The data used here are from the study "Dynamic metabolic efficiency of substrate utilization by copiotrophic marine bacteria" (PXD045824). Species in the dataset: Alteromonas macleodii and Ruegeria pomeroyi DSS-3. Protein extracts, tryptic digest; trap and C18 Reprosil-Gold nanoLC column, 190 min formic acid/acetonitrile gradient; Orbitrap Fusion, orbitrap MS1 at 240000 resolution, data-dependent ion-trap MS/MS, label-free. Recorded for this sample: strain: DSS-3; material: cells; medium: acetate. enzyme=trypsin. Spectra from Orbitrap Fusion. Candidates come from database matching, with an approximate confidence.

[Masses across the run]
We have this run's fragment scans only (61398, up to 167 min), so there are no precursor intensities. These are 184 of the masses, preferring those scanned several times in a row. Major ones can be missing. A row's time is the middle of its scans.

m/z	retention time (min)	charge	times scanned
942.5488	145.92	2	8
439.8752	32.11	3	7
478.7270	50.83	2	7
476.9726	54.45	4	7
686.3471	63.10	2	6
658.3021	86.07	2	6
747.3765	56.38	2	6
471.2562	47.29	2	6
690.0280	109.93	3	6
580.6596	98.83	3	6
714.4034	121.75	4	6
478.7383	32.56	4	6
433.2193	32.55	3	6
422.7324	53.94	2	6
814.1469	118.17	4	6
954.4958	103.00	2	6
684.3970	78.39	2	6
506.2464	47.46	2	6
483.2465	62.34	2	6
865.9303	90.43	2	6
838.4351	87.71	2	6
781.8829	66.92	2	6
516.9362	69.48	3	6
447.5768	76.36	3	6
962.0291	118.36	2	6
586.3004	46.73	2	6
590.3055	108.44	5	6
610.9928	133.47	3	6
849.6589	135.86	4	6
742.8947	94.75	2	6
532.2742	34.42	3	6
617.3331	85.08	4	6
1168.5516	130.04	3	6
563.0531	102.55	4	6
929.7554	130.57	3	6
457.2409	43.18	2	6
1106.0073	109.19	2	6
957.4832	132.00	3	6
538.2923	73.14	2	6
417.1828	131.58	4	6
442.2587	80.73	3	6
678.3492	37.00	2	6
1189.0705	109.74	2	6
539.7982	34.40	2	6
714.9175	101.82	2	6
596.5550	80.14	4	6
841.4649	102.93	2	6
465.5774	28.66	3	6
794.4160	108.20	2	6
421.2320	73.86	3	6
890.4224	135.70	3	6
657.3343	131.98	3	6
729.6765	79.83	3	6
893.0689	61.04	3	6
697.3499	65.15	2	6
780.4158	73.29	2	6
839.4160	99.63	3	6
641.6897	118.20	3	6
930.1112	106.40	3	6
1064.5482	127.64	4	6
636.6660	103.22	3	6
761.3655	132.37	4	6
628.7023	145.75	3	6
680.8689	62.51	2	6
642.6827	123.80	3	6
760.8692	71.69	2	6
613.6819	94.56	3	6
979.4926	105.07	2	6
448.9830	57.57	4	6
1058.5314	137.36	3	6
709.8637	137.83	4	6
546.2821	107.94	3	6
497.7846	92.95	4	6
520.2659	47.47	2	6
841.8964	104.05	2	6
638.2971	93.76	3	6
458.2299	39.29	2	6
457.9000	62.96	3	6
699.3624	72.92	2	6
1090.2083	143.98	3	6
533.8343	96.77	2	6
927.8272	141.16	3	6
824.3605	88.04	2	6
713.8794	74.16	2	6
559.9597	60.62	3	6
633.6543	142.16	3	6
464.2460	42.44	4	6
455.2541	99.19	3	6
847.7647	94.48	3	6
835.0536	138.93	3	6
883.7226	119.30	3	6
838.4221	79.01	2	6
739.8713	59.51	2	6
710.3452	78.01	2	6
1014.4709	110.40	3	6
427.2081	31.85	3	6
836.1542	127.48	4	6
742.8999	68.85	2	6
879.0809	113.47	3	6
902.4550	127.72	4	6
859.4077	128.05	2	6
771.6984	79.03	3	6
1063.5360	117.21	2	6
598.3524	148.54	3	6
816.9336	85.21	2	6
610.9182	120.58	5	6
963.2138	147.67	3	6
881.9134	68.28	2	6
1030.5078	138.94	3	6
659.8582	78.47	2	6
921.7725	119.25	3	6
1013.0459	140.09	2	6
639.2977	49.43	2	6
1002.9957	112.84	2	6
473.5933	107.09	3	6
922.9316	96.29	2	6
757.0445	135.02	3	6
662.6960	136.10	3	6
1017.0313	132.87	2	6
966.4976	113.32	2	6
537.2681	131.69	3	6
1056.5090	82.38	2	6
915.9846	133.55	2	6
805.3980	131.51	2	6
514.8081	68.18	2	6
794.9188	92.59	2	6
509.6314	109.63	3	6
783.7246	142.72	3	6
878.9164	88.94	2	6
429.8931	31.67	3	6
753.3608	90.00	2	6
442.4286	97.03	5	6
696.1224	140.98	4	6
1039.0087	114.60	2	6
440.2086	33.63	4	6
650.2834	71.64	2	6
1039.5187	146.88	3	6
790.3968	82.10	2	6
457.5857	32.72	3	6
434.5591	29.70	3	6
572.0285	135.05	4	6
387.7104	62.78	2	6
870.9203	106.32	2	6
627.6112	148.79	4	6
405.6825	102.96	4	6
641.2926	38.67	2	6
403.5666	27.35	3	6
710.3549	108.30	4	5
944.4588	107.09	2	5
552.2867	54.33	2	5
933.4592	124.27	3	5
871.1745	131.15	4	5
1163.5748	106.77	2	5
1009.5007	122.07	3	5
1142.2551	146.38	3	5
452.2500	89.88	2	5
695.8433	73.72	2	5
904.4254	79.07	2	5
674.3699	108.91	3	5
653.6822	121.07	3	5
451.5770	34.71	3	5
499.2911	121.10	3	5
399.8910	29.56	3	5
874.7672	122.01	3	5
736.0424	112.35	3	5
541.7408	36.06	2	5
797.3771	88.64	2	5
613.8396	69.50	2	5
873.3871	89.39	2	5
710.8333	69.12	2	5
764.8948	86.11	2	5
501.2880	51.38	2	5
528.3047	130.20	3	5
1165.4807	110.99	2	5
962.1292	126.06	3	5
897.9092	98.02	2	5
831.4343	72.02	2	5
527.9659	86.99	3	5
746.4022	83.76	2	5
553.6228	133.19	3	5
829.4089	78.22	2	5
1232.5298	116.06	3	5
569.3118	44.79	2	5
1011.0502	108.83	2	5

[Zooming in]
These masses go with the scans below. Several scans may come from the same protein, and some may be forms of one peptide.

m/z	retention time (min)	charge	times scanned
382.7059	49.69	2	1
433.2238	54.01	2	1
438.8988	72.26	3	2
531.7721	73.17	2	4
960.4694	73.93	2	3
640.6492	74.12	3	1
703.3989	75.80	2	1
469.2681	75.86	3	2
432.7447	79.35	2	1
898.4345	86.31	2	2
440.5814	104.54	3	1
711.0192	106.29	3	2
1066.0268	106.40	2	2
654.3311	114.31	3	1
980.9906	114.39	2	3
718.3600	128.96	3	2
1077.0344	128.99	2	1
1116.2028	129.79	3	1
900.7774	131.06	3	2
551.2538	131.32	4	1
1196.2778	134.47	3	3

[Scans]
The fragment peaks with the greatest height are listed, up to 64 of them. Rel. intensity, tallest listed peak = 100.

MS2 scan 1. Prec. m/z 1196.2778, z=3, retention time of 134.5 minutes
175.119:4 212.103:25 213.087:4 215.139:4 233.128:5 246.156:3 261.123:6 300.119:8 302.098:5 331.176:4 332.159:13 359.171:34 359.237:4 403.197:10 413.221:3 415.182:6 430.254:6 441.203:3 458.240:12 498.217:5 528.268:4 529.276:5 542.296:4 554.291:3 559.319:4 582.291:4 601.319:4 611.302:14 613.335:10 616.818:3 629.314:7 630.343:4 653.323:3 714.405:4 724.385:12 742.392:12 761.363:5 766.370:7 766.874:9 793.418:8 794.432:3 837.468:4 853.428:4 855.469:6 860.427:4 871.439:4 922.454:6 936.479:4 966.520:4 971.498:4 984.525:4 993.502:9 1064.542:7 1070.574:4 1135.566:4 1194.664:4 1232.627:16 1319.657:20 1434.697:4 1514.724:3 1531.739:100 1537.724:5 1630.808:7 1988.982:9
Peptide call: ITIDEGIIEPLPYAAPNFVPDSAAAAEYAVEIAR
Confidence: fairly confident
Competing matches: nothing close
From: a variant or close relative of Tol-Pal system protein TolB (tolB, Q5LNU4)
Ions assigned: 175.12 is y1, 246.16 is y2, 359.24 is y3, 215.14 is b2, 629.31 is b6, 742.39 is b7, 855.47 is b8, 984.53 is b9, 1194.66 is b11, 554.29 is b5-H2O, 611.30 is b6-H2O, 724.39 is b7-H2O, 837.47 is b8-H2O, 966.52 is b9-H2O, 601.32 is a6, 714.41 is a7

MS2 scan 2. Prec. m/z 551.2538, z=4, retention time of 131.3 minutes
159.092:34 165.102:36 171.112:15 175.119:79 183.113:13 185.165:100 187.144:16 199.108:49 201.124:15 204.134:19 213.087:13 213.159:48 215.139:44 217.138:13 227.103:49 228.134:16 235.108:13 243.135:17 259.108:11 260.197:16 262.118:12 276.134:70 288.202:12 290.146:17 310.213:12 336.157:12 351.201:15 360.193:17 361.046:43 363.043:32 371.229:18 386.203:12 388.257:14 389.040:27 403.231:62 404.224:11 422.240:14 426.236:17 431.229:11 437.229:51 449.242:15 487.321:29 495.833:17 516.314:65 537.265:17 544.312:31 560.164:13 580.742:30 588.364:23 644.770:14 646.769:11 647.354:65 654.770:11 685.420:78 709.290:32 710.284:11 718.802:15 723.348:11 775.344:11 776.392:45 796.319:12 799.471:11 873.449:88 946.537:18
Peptide call: unassigned
Part of the spectrum fits: LTYALLTPEMLLDR [z=3] - 175.12 is y1, 215.14 is b2, 290.15 is y2, 403.23 is y3, 449.24 is b4, 516.31 is y4, 647.35 is y5, 776.39 is y6, 873.45 is y7

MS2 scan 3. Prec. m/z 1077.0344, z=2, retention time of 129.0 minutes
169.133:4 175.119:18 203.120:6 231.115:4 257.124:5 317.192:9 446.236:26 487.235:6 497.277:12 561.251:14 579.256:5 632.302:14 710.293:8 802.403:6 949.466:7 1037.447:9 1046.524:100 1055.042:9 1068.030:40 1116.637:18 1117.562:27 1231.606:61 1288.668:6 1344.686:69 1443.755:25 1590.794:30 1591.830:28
Peptide call: MVGSGMFVINAPFGLADEAAR
Confidence: fairly confident
Competing matches: nothing close
From: Ribosomal RNA large subunit methyltransferase J (rlmJ, Q5LWC1)
Ions assigned: 175.12 is y1, 317.19 is y3, 446.24 is y4, 632.30 is y6, 802.40 is y8, 949.47 is y9, 1046.52 is y10, 1117.56 is y11, 1231.61 is y12, 1344.69 is y13, 1443.76 is y14, 231.12 is b2, 710.29 is b7, 203.12 is a2, 1068.03 is p-H2O++

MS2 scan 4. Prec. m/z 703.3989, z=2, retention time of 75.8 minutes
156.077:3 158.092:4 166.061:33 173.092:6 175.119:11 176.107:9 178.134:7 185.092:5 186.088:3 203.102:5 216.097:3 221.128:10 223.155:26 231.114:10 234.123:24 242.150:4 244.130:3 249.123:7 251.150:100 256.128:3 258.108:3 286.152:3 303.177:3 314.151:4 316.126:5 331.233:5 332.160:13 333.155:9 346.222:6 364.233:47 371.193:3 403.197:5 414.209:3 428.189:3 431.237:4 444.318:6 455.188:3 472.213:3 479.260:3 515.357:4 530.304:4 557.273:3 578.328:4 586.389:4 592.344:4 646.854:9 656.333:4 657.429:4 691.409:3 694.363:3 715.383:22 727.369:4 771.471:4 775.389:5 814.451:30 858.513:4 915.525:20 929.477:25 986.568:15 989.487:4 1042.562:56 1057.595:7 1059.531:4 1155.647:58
Peptide call: IHILDVGQVQQR
Confidence: confident
Competing matches: nothing close
From: Tol-Pal system protein TolB (tolB, Q5LNU4)
Ions assigned: 175.12 is y1, 303.18 is y2, 431.24 is y3, 530.30 is y4, 715.38 is y6, 814.45 is y7, 929.48 is y8, 1042.56 is y9, 1155.65 is y10, 578.33 is y10++, 646.85 is y11++, 251.15 is b2, 364.23 is b3, 592.34 is b5, 691.41 is b6, 158.09 is y1-NH3, 286.15 is y2-NH3, 414.21 is y3-NH3, 346.22 is b3-H2O, 223.16 is a2, 186.09 is internal GQ, 479.26 is internal HILD

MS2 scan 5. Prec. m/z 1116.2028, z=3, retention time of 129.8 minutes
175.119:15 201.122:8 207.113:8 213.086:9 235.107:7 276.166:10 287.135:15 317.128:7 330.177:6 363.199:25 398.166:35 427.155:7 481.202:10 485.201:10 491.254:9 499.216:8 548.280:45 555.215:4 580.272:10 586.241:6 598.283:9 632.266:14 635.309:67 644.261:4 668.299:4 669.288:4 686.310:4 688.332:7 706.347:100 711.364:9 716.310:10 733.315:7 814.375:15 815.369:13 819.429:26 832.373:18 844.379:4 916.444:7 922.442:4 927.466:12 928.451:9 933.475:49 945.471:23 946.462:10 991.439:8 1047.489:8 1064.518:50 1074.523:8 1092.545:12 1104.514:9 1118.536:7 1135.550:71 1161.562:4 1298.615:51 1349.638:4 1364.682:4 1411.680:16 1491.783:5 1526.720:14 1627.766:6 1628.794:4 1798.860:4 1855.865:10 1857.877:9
Peptide call: FSPDGQTVLFSLAQGGNTDLYAMNIASGQSTR
Confidence: confident
Competing matches: nothing close
From: Tol-Pal system protein TolB (tolB, Q5LNU4)
Ions assigned: 175.12 is y1, 276.17 is y2, 363.20 is y3, 491.25 is y4, 548.28 is y5, 635.31 is y6, 706.35 is y7, 819.43 is y8, 933.48 is y9, 1064.52 is y10, 1135.55 is y11, 1298.62 is y12, 1411.68 is y13, 1526.72 is y14, 1627.77 is y15, 814.38 is y15++, 1798.86 is y17, 1855.87 is y18, 235.11 is b2, 632.27 is b6, 733.32 is b7, 832.37 is b8, 945.47 is b9, 1092.55 is b10, 688.33 is y7-H2O, 916.44 is y9-NH3, 1047.49 is y10-NH3, 1118.54 is y11-NH3, 1349.64 is y26-NH3++, 815.37 is b8-NH3, 927.47 is b9-H2O, 1074.52 is b10-H2O, 1161.56 is b11-H2O, 207.11 is a2, 201.12 is internal TV, 213.09 is internal PD, 287.14 is internal GQT, 317.13 is internal AMN, 398.17 is internal PDGQ, 499.22 is internal PDGQT, 598.28 is internal PDGQTV

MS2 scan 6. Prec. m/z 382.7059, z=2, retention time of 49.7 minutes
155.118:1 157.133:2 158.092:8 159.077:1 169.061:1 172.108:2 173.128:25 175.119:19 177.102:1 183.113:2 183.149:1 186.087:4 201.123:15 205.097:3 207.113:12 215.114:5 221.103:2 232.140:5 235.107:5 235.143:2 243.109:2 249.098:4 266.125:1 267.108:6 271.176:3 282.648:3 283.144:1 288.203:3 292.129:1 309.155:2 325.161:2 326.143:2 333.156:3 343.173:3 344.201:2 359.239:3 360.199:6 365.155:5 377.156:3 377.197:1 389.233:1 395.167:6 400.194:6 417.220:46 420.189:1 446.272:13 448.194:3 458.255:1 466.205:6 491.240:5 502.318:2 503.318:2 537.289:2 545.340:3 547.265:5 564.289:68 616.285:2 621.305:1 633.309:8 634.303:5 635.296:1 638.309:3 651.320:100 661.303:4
Peptide call: ISFGQGR
Confidence: confident
Competing matches: nothing close
From: Tol-Pal system protein TolB (tolB, Q5LNU4)
Ions assigned: 175.12 is y1, 232.14 is y2, 360.20 is y3, 417.22 is y4, 564.29 is y5, 282.65 is y5++, 651.32 is y6, 201.12 is b2, 158.09 is y1-NH3, 215.11 is y2-NH3, 343.17 is y3-NH3, 400.19 is y4-NH3, 547.27 is y5-NH3, 633.31 is y6-H2O, 183.11 is b2-H2O, 173.13 is a2, 177.10 is internal FG-CO, 186.09 is internal GQ, 205.10 is internal FG, 207.11 is internal SF-CO, 235.11 is internal SF, 243.11 is internal GQG, 292.13 is internal SFG, 333.16 is internal FGQ, 420.19 is internal SFGQ
Apparently also in the isolation window: EHQAMVSALR [z=3] - 267.11 is b2, 288.20 is y2, 359.24 is y3, 395.17 is b3, 446.27 is y4, 466.21 is b4, 545.34 is y5

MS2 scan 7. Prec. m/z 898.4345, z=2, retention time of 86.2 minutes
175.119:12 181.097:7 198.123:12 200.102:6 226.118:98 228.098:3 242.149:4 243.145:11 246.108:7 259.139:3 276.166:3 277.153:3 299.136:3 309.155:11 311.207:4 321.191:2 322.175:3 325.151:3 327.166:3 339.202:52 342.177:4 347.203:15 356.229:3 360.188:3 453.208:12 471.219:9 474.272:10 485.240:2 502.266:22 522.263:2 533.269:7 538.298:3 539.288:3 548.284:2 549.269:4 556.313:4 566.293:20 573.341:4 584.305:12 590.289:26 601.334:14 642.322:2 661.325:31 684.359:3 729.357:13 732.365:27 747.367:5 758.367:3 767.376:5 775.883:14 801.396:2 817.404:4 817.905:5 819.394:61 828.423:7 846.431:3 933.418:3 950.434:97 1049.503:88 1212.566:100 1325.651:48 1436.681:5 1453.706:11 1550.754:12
Peptide call: SGTPQLYVMSAAGGEATR
Confidence: confident
Competing matches: nothing close
From: Tol-Pal system protein TolB (tolB, Q5LNU4)
Ions assigned: 175.12 is y1, 276.17 is y2, 347.20 is y3, 533.27 is y5, 590.29 is y6, 661.33 is y7, 732.37 is y8, 819.39 is y9, 950.43 is y10, 1049.50 is y11, 1212.57 is y12, 1325.65 is y13, 1453.71 is y14, 1550.75 is y15, 775.88 is y15++, 246.11 is b3, 471.22 is b5, 584.31 is b6, 747.37 is b7, 846.43 is b8, 259.14 is y2-NH3, 1436.68 is y14-NH3, 767.38 is y15-NH3++, 817.40 is y16-H2O++, 228.10 is b3-H2O, 325.15 is b4-H2O, 453.21 is b5-H2O, 566.29 is b6-H2O, 729.36 is b7-H2O, 828.42 is b8-H2O, 198.12 is internal PQ-CO, 200.10 is internal AAG, 226.12 is internal PQ, 242.15 is internal QL, 277.15 is internal LY, 309.16 is internal TPQ-H2O, 327.17 is internal TPQ, 339.20 is internal PQL, 502.27 is internal PQLY, 601.33 is internal PQLYV, 817.91 is y16-H2O++ 13C

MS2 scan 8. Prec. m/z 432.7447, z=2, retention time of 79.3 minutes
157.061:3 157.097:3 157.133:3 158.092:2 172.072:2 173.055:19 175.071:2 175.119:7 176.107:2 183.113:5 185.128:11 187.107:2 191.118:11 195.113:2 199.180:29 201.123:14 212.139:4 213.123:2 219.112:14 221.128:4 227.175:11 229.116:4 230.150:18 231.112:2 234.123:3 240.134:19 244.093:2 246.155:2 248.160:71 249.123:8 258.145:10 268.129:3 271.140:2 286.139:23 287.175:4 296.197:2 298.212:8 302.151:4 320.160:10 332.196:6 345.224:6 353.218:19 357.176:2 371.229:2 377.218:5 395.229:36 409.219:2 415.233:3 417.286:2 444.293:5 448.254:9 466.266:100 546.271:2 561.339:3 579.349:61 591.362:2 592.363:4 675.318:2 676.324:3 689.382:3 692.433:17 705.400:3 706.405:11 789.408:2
Peptide call: GDLIAFTK
Confidence: confident
Competing matches: nothing close
From: Tol-Pal system protein TolB (tolB, Q5LNU4)
Ions assigned: 248.16 is y2, 395.23 is y3, 466.27 is y4, 579.35 is y5, 692.43 is y6, 173.06 is b2, 286.14 is b3, 230.15 is y2-H2O, 377.22 is y3-H2O, 448.25 is y4-H2O, 561.34 is y5-H2O, 268.13 is b3-H2O, 258.15 is a3, 157.13 is internal IA-CO, 185.13 is internal IA, 191.12 is internal AF-CO, 199.18 is internal LI-CO, 201.12 is internal DL-CO, 219.11 is internal AF, 221.13 is internal FT-CO, 227.18 is internal LI, 229.12 is internal DL, 231.11 is internal FT-H2O, 249.12 is internal FT, 298.21 is internal LIA, 302.15 is internal AFT-H2O, 320.16 is internal AFT, 332.20 is internal IAF
Apparently also in the isolation window: GVNFVGLR [z=2] - 157.10 is b2, 175.12 is y1, 271.14 is b3, 345.22 is y3, 444.29 is y4, 591.36 is y5, 705.40 is y6

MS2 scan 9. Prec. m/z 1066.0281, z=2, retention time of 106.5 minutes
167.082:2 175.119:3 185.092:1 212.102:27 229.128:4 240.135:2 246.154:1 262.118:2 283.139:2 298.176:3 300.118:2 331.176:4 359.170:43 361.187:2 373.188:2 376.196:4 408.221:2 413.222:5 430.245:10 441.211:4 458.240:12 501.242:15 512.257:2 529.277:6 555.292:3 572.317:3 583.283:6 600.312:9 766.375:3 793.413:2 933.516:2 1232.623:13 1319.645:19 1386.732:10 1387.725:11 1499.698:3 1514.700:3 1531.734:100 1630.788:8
Peptide call: AAPNFVPDSPAAAEYAAEIAR
Confidence: fairly confident
Competing matches: nothing close
From: Tol-Pal system protein TolB (tolB, Q5LNU4)
Ions assigned: 175.12 is y1, 246.15 is y2, 793.41 is y7, 1232.62 is y12, 1319.65 is y13, 1531.73 is y15, 766.38 is y15++, 1630.79 is y16, 240.14 is b3, 501.24 is b5, 600.31 is b6, 229.13 is y2-NH3, 1514.70 is y15-NH3, 583.28 is b6-NH3, 572.32 is a6, 167.08 is internal SP-H2O, 185.09 is internal SP, 212.10 is internal PN, 262.12 is internal NF, 283.14 is internal APN, 300.12 is internal PDS, 359.17 is internal PNF, 361.19 is internal NFV, 458.24 is internal PNFV, 555.29 is internal PNFVP

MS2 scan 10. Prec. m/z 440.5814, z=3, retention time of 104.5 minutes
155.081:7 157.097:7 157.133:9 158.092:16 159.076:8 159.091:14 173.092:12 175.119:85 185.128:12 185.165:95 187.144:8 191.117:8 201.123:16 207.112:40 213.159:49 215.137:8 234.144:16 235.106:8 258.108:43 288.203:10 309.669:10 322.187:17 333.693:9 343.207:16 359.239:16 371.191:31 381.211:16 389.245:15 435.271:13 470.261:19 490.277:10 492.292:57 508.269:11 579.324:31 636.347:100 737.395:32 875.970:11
Peptide call: VLAADLTGSGLFR
Confidence: confident
Competing matches: nothing close
From: Tol-Pal system protein TolB (tolB, Q5LNU4)
Ions assigned: 175.12 is y1, 322.19 is y2, 435.27 is y3, 492.29 is y4, 579.32 is y5, 636.35 is y6, 737.40 is y7, 213.16 is b2, 470.26 is b5, 158.09 is y1-NH3, 309.67 is y6-H2O++, 185.17 is a2, 157.13 is internal LA-CO, 159.08 is internal TG, 185.13 is internal LA, 187.14 is internal LT-CO, 215.14 is internal LT, 258.11 is internal AAD, 371.19 is internal LAAD

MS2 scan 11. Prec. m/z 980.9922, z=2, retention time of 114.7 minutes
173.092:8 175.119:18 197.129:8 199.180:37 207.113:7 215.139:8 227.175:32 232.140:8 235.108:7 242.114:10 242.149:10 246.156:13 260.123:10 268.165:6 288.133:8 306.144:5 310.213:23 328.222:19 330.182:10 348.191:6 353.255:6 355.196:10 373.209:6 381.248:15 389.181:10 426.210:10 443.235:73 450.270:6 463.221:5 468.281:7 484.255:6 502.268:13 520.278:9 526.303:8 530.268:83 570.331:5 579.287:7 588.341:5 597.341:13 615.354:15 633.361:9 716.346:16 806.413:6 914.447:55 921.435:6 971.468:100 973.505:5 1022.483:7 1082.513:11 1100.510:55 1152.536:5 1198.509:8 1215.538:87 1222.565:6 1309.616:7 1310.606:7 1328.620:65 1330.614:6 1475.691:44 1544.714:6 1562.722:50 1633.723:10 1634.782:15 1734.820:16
Peptide call: LLTASFLDEGPTWSPNGR
Confidence: confident
Competing matches: nothing close
From: Tol-Pal system protein TolB (tolB, Q5LNU4)
Ions assigned: 175.12 is y1, 232.14 is y2, 443.24 is y4, 530.27 is y5, 716.35 is y6, 914.45 is y8, 971.47 is y9, 1100.51 is y10, 1215.54 is y11, 1328.62 is y12, 1475.69 is y13, 1562.72 is y14, 1734.82 is y16, 227.18 is b2, 328.22 is b3, 633.36 is b6, 426.21 is y4-NH3, 1198.51 is y11-NH3, 1310.61 is y12-H2O, 1544.71 is y14-H2O, 310.21 is b3-H2O, 381.25 is b4-H2O, 468.28 is b5-H2O, 615.35 is b6-H2O, 199.18 is a2, 173.09 is internal TA, 197.13 is internal LT-H2O, 207.11 is internal SF-CO, 215.14 is internal LT, 235.11 is internal SF, 242.11 is internal TAS-H2O, 260.12 is internal TAS, 288.13 is internal TW, 306.14 is internal ASF, 330.18 is internal SFL-H2O, 348.19 is internal SFL, 373.21 is internal LTAS, 463.22 is internal SFLD

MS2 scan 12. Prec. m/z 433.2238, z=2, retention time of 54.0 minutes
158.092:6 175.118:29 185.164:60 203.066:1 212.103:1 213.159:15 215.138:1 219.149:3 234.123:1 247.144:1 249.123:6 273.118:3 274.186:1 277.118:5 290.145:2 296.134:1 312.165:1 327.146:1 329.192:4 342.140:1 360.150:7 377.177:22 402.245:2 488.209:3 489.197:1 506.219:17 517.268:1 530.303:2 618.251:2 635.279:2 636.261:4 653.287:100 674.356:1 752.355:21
Peptide call: IVFESDR
Confidence: confident
Competing matches: nothing close
From: Tol-Pal system protein TolB (tolB, Q5LNU4)
Ions assigned: 175.12 is y1, 290.15 is y2, 377.18 is y3, 506.22 is y4, 653.29 is y5, 327.15 is y5++, 752.36 is y6, 213.16 is b2, 158.09 is y1-NH3, 273.12 is y2-NH3, 360.15 is y3-NH3, 488.21 is y4-H2O, 489.20 is y4-NH3, 635.28 is y5-H2O, 636.26 is y5-NH3, 185.16 is a2, 203.07 is internal SD, 219.15 is internal VF-CO, 247.14 is internal VF, 249.12 is internal FE-CO, 277.12 is internal FE

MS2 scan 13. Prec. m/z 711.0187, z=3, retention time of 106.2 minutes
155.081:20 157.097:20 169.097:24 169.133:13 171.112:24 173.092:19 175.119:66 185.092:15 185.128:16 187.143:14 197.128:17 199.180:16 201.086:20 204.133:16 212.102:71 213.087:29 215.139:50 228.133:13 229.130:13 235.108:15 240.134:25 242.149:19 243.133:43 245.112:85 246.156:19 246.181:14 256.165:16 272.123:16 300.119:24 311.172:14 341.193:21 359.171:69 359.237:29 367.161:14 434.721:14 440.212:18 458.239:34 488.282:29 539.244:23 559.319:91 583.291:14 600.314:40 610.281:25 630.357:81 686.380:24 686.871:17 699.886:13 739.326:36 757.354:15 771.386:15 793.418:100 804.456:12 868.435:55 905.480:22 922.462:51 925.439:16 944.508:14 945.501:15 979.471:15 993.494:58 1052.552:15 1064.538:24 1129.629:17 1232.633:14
Same neutral mass as scan 9, at another charge and at about the same time. Shared peaks include scan 9's b3, b6, y1, y2, y7 and y12.
Peptide call: AAPNFVPDSPAAAEYAAEIAR
Confidence: confident
Competing matches: nothing close
From: Tol-Pal system protein TolB (tolB, Q5LNU4)
Ions assigned: 175.12 is y1, 246.16 is y2, 359.24 is y3, 488.28 is y4, 559.32 is y5, 630.36 is y6, 793.42 is y7, 922.46 is y8, 993.49 is y9, 1064.54 is y10, 1232.63 is y12, 240.13 is b3, 600.31 is b6, 229.13 is y2-NH3, 583.29 is b6-NH3, 272.12 is internal AAE, 300.12 is internal PDS, 311.17 is internal PAAA, 359.17 is internal PNF, 440.21 is internal PAAAE, 458.24 is internal PNFV, 539.24 is internal PDSPAA

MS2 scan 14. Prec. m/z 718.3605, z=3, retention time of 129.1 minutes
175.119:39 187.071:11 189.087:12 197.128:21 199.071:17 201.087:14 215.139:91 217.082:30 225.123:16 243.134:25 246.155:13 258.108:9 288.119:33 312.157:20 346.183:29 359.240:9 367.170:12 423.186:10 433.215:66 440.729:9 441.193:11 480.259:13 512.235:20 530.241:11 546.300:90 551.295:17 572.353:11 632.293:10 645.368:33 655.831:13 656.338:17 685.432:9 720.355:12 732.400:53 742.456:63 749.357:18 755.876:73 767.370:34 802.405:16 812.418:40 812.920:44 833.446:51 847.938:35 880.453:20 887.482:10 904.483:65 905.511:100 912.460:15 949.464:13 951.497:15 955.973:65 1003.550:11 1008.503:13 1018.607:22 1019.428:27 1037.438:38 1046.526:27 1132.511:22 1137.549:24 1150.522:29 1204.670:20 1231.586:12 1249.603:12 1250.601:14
The same neutral mass as scan 3, at another charge and at about the same time. Recurring here: that scan's y1, y6, y8, y9, y10 and y12.
Peptide call: MVGSGMFVINAPFGLADEAAR
Confidence: fairly confident
Competing matches: nothing close
From: Ribosomal RNA large subunit methyltransferase J (rlmJ, Q5LWC1)
Ions assigned: 175.12 is y1, 246.16 is y2, 632.29 is y6, 802.41 is y8, 949.46 is y9, 1046.53 is y10, 1231.59 is y12
Apparently also in the isolation window: SHAALASELAGEIYGLNVLAR [z=3] - 359.24 is y3, 367.17 is b4, 551.30 is b6, 572.35 is y5, 685.43 is y6, 742.46 is y7, 767.37 is b8, 880.45 is b9, 1008.50 is b11, 1018.61 is y9, 1137.55 is b12, 1204.67 is y11

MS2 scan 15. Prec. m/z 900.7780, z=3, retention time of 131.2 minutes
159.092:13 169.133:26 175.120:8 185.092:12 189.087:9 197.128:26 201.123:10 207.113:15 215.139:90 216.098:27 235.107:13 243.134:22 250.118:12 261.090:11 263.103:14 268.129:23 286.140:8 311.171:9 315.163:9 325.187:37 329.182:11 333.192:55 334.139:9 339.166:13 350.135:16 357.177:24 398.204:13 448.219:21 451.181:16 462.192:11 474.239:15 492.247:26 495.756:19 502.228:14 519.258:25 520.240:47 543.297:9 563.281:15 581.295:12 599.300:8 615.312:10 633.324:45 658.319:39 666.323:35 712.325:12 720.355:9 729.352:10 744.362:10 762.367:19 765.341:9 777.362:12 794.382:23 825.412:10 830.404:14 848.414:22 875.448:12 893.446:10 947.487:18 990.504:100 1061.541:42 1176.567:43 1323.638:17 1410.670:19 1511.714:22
Peptide call: EIPSTAYISQVTSFDAPVQFADWK
Confidence: confident
Competing matches: nothing close
From: Tol-Pal system protein TolB (tolB, Q5LNU4)
Ions assigned: 333.19 is y2, 448.22 is y3, 519.26 is y4, 666.32 is y5, 794.38 is y6, 893.45 is y7, 990.50 is y8, 495.76 is y8++, 1061.54 is y9, 1176.57 is y10, 1323.64 is y11, 1410.67 is y12, 1511.71 is y13, 243.13 is b2, 599.30 is b6, 762.37 is b7, 875.45 is b8, 216.10 is y3-NH3++, 502.23 is y4-NH3, 777.36 is y6-NH3, 581.30 is b6-H2O, 744.36 is b7-H2O, 215.14 is a2, 169.13 is internal PV-CO, 185.09 is internal PS, 189.09 is internal ST, 197.13 is internal PV, 201.12 is internal IS, 207.11 is internal AY-CO, 235.11 is internal AY, 263.10 is internal FD, 268.13 is internal PST-H2O, 286.14 is internal PST, 311.17 is internal ISQ-H2O, 325.19 is internal PVQ, 329.18 is internal ISQ, 334.14 is internal FDA, 350.14 is internal SFD, 357.18 is internal PSTA, 451.18 is internal TSFD, 492.25 is internal YISQ, 520.24 is internal PSTAY, 633.32 is internal PSTAYI, 658.32 is internal PVQFAD, 159.09 is imm W

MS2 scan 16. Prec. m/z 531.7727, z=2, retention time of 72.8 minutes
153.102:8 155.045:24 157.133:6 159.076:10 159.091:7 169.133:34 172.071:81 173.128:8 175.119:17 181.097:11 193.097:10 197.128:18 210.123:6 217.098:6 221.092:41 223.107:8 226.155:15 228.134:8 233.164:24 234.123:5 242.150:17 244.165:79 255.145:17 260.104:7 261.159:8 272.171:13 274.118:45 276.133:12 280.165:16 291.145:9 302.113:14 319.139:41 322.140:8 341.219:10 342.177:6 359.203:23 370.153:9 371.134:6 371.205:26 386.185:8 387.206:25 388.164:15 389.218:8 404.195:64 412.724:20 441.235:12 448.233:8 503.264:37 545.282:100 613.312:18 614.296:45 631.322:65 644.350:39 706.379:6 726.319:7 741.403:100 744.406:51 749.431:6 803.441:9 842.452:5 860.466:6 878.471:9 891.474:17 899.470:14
Peptide call: YGTPVWSPR
Confidence: confident
Competing matches: nothing close
From: Tol-Pal system protein TolB (tolB, Q5LNU4)
Ions assigned: 175.12 is y1, 272.17 is y2, 359.20 is y3, 545.28 is y4, 644.35 is y5, 741.40 is y6, 371.21 is y6++, 842.45 is y7, 899.47 is y8, 221.09 is b2, 322.14 is b3, 255.15 is y2-NH3, 342.18 is y3-NH3, 412.72 is y7-H2O++, 441.24 is y8-H2O++, 193.10 is a2, 159.09 is imm W
Apparently also in the isolation window: GNFLQVC[Carbamidomethyl]PK [z=2] - 172.07 is b2, 244.17 is y2, 319.14 is b3, 404.20 is y3, 503.26 is y4, 631.32 is y5, 744.41 is y6, 891.47 is y7

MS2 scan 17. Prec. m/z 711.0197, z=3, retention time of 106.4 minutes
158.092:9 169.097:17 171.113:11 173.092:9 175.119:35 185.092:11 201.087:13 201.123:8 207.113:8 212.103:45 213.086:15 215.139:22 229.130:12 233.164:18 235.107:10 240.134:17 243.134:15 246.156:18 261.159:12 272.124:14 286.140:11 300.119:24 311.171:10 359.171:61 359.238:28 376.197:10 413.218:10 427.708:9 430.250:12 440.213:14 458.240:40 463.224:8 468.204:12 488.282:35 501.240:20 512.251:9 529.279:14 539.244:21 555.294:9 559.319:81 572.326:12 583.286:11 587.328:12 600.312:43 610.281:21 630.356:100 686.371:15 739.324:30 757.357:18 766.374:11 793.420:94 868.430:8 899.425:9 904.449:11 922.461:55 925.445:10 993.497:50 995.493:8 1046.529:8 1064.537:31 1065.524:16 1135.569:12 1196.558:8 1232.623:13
Same precursor as scan 13 and at about the same time. Shared peaks include that scan's y4, y5, y6, y7, y8, y9, y10 and y12.
Peptide call: AAPNFVPDSPAAAEYAAEIAR
Confidence: confident
Competing matches: nothing close
From: Tol-Pal system protein TolB (tolB, Q5LNU4)
Ions assigned: 175.12 is y1, 246.16 is y2, 359.24 is y3, 488.28 is y4, 559.32 is y5, 630.36 is y6, 793.42 is y7, 922.46 is y8, 993.50 is y9, 1064.54 is y10, 1135.57 is y11, 1232.62 is y12, 766.37 is y15++, 240.13 is b3, 501.24 is b5, 600.31 is b6, 899.43 is b9, 158.09 is y1-NH3, 229.13 is y2-NH3, 904.45 is y8-H2O, 1046.53 is y10-H2O, 583.29 is b6-NH3, 169.10 is internal AP, 173.09 is internal AE-CO, 185.09 is internal SP, 201.09 is internal AE, 207.11 is internal YA-CO, 212.10 is internal PN, 213.09 is internal PD, 215.14 is internal EI-CO, 235.11 is internal YA, 243.13 is internal EI, 272.12 is internal AAE, 300.12 is internal PDS, 311.17 is internal PAAA, 359.17 is internal PNF, 440.21 is internal PAAAE, 458.24 is internal PNFV, 539.24 is internal PDSPAA, 555.29 is internal PNFVP

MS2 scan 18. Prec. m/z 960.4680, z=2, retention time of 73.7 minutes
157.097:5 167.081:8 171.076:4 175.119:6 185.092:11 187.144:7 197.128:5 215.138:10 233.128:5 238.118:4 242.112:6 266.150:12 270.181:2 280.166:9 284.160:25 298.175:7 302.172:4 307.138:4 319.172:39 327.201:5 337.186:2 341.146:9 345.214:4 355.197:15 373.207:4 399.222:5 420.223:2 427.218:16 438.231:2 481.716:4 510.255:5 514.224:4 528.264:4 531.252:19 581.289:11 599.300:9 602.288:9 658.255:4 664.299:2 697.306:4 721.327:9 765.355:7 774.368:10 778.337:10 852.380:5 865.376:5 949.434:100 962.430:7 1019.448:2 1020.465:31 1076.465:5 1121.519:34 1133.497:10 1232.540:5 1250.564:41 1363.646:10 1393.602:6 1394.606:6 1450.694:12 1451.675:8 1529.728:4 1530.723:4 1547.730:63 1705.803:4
Peptide call: LTSAPSIETAPSYAPDGSR
Confidence: confident
Competing matches: nothing close
From: Tol-Pal system protein TolB (tolB, Q5LNU4)
Ions assigned: 175.12 is y1, 319.17 is y3, 531.25 is y5, 602.29 is y6, 765.36 is y7, 852.38 is y8, 949.43 is y9, 1020.47 is y10, 1121.52 is y11, 1250.56 is y12, 1363.65 is y13, 1547.73 is y15, 774.37 is y15++, 1705.80 is y17, 215.14 is b2, 302.17 is b3, 373.21 is b4, 514.22 is y5-NH3, 1529.73 is y15-H2O, 197.13 is b2-H2O, 284.16 is b3-H2O, 355.20 is b4-H2O, 187.14 is a2, 345.21 is a4, 157.10 is internal PS-CO, 167.08 is internal PS-H2O, 185.09 is internal PS, 280.17 is internal PSI-H2O, 298.18 is internal PSI, 341.15 is internal APDG, 427.22 is internal PSIE, 528.26 is internal PSIET, 599.30 is internal PSIETA, 1530.72 is y15-H2O 13C

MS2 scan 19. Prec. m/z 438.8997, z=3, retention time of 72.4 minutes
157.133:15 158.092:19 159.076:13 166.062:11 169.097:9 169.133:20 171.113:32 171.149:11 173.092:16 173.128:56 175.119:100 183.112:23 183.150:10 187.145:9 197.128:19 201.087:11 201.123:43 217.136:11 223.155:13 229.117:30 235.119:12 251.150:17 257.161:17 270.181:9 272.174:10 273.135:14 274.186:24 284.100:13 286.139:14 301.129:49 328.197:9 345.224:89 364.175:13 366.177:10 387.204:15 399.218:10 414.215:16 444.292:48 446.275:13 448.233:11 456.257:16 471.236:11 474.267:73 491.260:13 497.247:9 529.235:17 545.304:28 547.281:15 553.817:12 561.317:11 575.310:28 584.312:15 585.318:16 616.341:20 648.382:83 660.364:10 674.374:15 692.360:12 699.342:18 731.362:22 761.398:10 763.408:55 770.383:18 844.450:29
Peptide call: GLYHLDAAEAVR
Confidence: confident
Competing matches: nothing close
From: Ribosomal RNA large subunit methyltransferase J (rlmJ, Q5LWC1)
Ions assigned: 175.12 is y1, 274.19 is y2, 345.22 is y3, 474.27 is y4, 545.30 is y5, 616.34 is y6, 731.36 is y7, 844.45 is y8, 491.26 is y9++, 171.11 is b2, 471.24 is b4, 584.31 is b5, 699.34 is b6, 770.38 is b7, 158.09 is y1-NH3, 257.16 is y2-NH3, 328.20 is y3-NH3, 456.26 is y4-H2O, 414.22 is y8-NH3++, 366.18 is internal HLD

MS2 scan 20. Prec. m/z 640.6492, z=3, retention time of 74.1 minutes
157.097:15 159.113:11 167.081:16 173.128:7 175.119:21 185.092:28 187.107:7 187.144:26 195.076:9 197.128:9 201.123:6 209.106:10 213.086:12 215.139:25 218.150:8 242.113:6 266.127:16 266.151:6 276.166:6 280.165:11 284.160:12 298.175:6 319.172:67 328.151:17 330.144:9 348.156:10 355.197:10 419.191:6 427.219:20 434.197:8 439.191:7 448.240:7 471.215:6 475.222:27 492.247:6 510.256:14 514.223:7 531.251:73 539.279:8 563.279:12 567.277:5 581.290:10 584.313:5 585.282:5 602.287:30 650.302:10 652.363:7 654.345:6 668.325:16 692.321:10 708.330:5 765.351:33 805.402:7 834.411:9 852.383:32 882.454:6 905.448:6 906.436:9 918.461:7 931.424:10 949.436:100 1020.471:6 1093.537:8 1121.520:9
The same neutral mass as scan 18, in a different charge state and at about the same time. The peaks in common include that scan's y3, y5, y6, y7, y8, y9, y10 and y11.
Peptide call: LTSAPSIETAPSYAPDGSR
Confidence: confident
Competing matches: nothing close
From: Tol-Pal system protein TolB (tolB, Q5LNU4)
Ions assigned: 175.12 is y1, 319.17 is y3, 434.20 is y4, 531.25 is y5, 266.13 is y5++, 602.29 is y6, 765.35 is y7, 852.38 is y8, 949.44 is y9, 475.22 is y9++, 1020.47 is y10, 1121.52 is y11, 215.14 is b2, 514.22 is y5-NH3, 931.42 is y9-H2O, 197.13 is b2-H2O, 284.16 is b3-H2O, 355.20 is b4-H2O, 539.28 is b6-H2O, 652.36 is b7-H2O, 882.45 is b9-H2O, 187.14 is a2, 157.10 is internal PS-CO, 167.08 is internal PS-H2O, 173.13 is internal SI-CO, 185.09 is internal PS, 201.12 is internal SI, 213.09 is internal PD, 280.17 is internal PSI-H2O, 298.18 is internal PSI, 330.14 is internal PSY-H2O, 348.16 is internal PSY, 419.19 is internal APSY, 427.22 is internal PSIE

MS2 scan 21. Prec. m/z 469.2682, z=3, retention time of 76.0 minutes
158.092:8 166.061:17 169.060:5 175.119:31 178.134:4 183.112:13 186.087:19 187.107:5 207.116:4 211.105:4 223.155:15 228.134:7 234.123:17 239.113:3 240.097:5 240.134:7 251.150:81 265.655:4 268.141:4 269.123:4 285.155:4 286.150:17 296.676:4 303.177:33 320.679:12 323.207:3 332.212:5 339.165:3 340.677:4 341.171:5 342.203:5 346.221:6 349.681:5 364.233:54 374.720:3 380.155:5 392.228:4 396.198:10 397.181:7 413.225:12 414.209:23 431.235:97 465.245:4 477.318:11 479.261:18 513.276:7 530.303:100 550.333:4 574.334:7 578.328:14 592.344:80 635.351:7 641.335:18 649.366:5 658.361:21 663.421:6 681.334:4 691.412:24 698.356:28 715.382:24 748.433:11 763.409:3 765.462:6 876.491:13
Same neutral mass as scan 4, in a different charge state and at about the same time. Shared peaks include scan 4's b5, b6, y1, y2, y3, y4, y6 and y10++.
Peptide call: IHILDVGQVQQR
Confidence: confident
Competing matches: nothing close
From: Tol-Pal system protein TolB (tolB, Q5LNU4)
Ions assigned: 175.12 is y1, 303.18 is y2, 431.24 is y3, 530.30 is y4, 265.66 is y4++, 658.36 is y5, 715.38 is y6, 465.25 is y8++, 578.33 is y10++, 251.15 is b2, 364.23 is b3, 477.32 is b4, 592.34 is b5, 296.68 is b5++, 691.41 is b6, 748.43 is b7, 374.72 is b7++, 876.49 is b8, 158.09 is y1-NH3, 286.15 is y2-NH3, 413.23 is y3-H2O, 414.21 is y3-NH3, 513.28 is y4-NH3, 641.34 is y5-NH3, 698.36 is y6-NH3, 349.68 is y6-NH3++, 346.22 is b3-H2O, 574.33 is b5-H2O, 223.16 is a2, 663.42 is a6, 186.09 is internal GQ, 228.13 is internal QV, 285.16 is internal VGQ, 342.20 is internal ILD, 479.26 is internal HILD

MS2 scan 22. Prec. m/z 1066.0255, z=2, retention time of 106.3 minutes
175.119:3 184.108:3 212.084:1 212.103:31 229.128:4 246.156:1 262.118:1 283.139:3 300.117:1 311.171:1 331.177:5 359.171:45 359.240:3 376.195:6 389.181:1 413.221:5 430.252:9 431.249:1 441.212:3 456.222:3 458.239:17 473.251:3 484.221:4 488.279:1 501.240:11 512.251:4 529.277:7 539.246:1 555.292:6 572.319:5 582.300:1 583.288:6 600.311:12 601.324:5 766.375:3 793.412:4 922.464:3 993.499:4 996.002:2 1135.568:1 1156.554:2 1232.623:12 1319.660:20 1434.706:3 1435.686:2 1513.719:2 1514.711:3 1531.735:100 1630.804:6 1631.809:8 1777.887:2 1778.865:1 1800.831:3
The same neutral mass as scan 17, in a different charge state and at about the same time. Shared peaks include scan 17's y3, y4, y7, y8, y9, y11, y12 and y15++.
Peptide call: AAPNFVPDSPAAAEYAAEIAR
Confidence: confident
Competing matches: nothing close
From: Tol-Pal system protein TolB (tolB, Q5LNU4)
Ions assigned: 175.12 is y1, 246.16 is y2, 359.24 is y3, 488.28 is y4, 793.41 is y7, 922.46 is y8, 993.50 is y9, 1135.57 is y11, 1232.62 is y12, 1319.66 is y13, 1434.71 is y14, 1531.74 is y15, 766.38 is y15++, 1630.80 is y16, 1777.89 is y17, 501.24 is b5, 600.31 is b6, 229.13 is y2-NH3, 1513.72 is y15-H2O, 1514.71 is y15-NH3, 484.22 is b5-NH3, 582.30 is b6-H2O, 583.29 is b6-NH3, 473.25 is a5, 572.32 is a6, 184.11 is internal PN-CO, 212.10 is internal PN, 262.12 is internal NF, 283.14 is internal APN, 300.12 is internal PDS, 311.17 is internal PAAA, 359.17 is internal PNF, 458.24 is internal PNFV, 539.25 is internal PDSPAA, 555.29 is internal PNFVP, 1631.81 is y16 13C

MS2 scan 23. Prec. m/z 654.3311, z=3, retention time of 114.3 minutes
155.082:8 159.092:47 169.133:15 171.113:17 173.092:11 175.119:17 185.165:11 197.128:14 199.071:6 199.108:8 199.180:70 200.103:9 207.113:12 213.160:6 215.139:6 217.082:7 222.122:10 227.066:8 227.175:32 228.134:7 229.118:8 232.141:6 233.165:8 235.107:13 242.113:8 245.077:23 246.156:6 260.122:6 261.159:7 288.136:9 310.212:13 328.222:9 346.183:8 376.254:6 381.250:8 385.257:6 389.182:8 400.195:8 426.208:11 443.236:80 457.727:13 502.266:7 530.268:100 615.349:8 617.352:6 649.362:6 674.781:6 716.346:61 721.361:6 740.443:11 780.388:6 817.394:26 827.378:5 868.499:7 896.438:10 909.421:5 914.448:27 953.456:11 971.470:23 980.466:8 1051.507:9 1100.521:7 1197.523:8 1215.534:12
The same neutral mass as scan 11, at another charge and at about the same time. Recurring here: scan 11's y2, y4, y5, y6, y8, y9, y10 and y11.
Peptide call: LLTASFLDEGPTWSPNGR
Confidence: confident
Competing matches: nothing close
From: Tol-Pal system protein TolB (tolB, Q5LNU4)
Ions assigned: 175.12 is y1, 232.14 is y2, 346.18 is y3, 443.24 is y4, 222.12 is y4++, 530.27 is y5, 716.35 is y6, 817.39 is y7, 914.45 is y8, 457.73 is y8++, 971.47 is y9, 1100.52 is y10, 1215.53 is y11, 227.18 is b2, 328.22 is b3, 426.21 is y4-NH3, 400.20 is y7-H2O++, 896.44 is y8-H2O, 953.46 is y9-H2O, 1197.52 is y11-H2O, 310.21 is b3-H2O, 381.25 is b4-H2O, 615.35 is b6-H2O, 199.18 is a2, 155.08 is internal GP, 171.11 is internal PT-CO, 173.09 is internal TA, 197.13 is internal LT-H2O, 199.11 is internal PT, 207.11 is internal SF-CO, 215.14 is internal LT, 217.08 is internal DE-CO, 227.07 is internal DE-H2O, 229.12 is internal LD, 233.17 is internal FL-CO, 235.11 is internal SF, 242.11 is internal TAS-H2O, 245.08 is internal DE, 260.12 is internal TAS, 261.16 is internal FL, 288.14 is internal TW, 159.09 is imm W
Apparently also in the isolation window: LLQKPELTNLLVAQAAEMTGDTKK [z=4] - 376.25 is y3, 780.39 is y7, 980.47 is y9, 1051.51 is y10

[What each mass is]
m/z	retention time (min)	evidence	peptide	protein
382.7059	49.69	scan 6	ISFGQGR	tolB
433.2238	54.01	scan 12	IVFESDR	tolB
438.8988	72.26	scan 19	GLYHLDAAEAVR	rlmJ
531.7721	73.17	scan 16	YGTPVWSPR	tolB
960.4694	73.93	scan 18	LTSAPSIETAPSYAPDGSR	tolB
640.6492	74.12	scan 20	LTSAPSIETAPSYAPDGSR	tolB
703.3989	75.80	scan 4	IHILDVGQVQQR	tolB
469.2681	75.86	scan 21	IHILDVGQVQQR	tolB
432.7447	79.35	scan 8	GDLIAFTK	tolB
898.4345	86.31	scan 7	SGTPQLYVMSAAGGEATR	tolB
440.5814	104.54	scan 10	VLAADLTGSGLFR	tolB
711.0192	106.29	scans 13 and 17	AAPNFVPDSPAAAEYAAEIAR	tolB
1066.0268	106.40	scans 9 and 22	AAPNFVPDSPAAAEYAAEIAR	tolB
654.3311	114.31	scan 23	LLTASFLDEGPTWSPNGR	tolB
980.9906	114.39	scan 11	LLTASFLDEGPTWSPNGR	tolB
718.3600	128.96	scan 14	MVGSGMFVINAPFGLADEAAR	rlmJ
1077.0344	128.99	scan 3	MVGSGMFVINAPFGLADEAAR	rlmJ
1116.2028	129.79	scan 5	FSPDGQTVLFSLAQGGNTDLYAMNIASGQSTR	tolB
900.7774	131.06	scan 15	EIPSTAYISQVTSFDAPVQFADWK	tolB
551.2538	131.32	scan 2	no label	-
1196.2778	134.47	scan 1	ITIDEGIIEPLPYAAPNFVPDSAAAAEYAVEIAR	a variant or close relative of tolB

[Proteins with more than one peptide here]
- Scans 1, 4, 5, 6, 7, 8, 9, 10, 11, 12, 13, 15, 16, 17, 18, 20, 21, 22 and 23: 13 peptides of Tol-Pal system protein TolB (tolB, Q5LNU4) or of its close relatives.
- Scans 3, 14 and 19: 2 peptides of Ribosomal RNA large subunit methyltransferase J (rlmJ, Q5LWC1). These scans cover residues 46-57 and 233-253 of its 261 residues.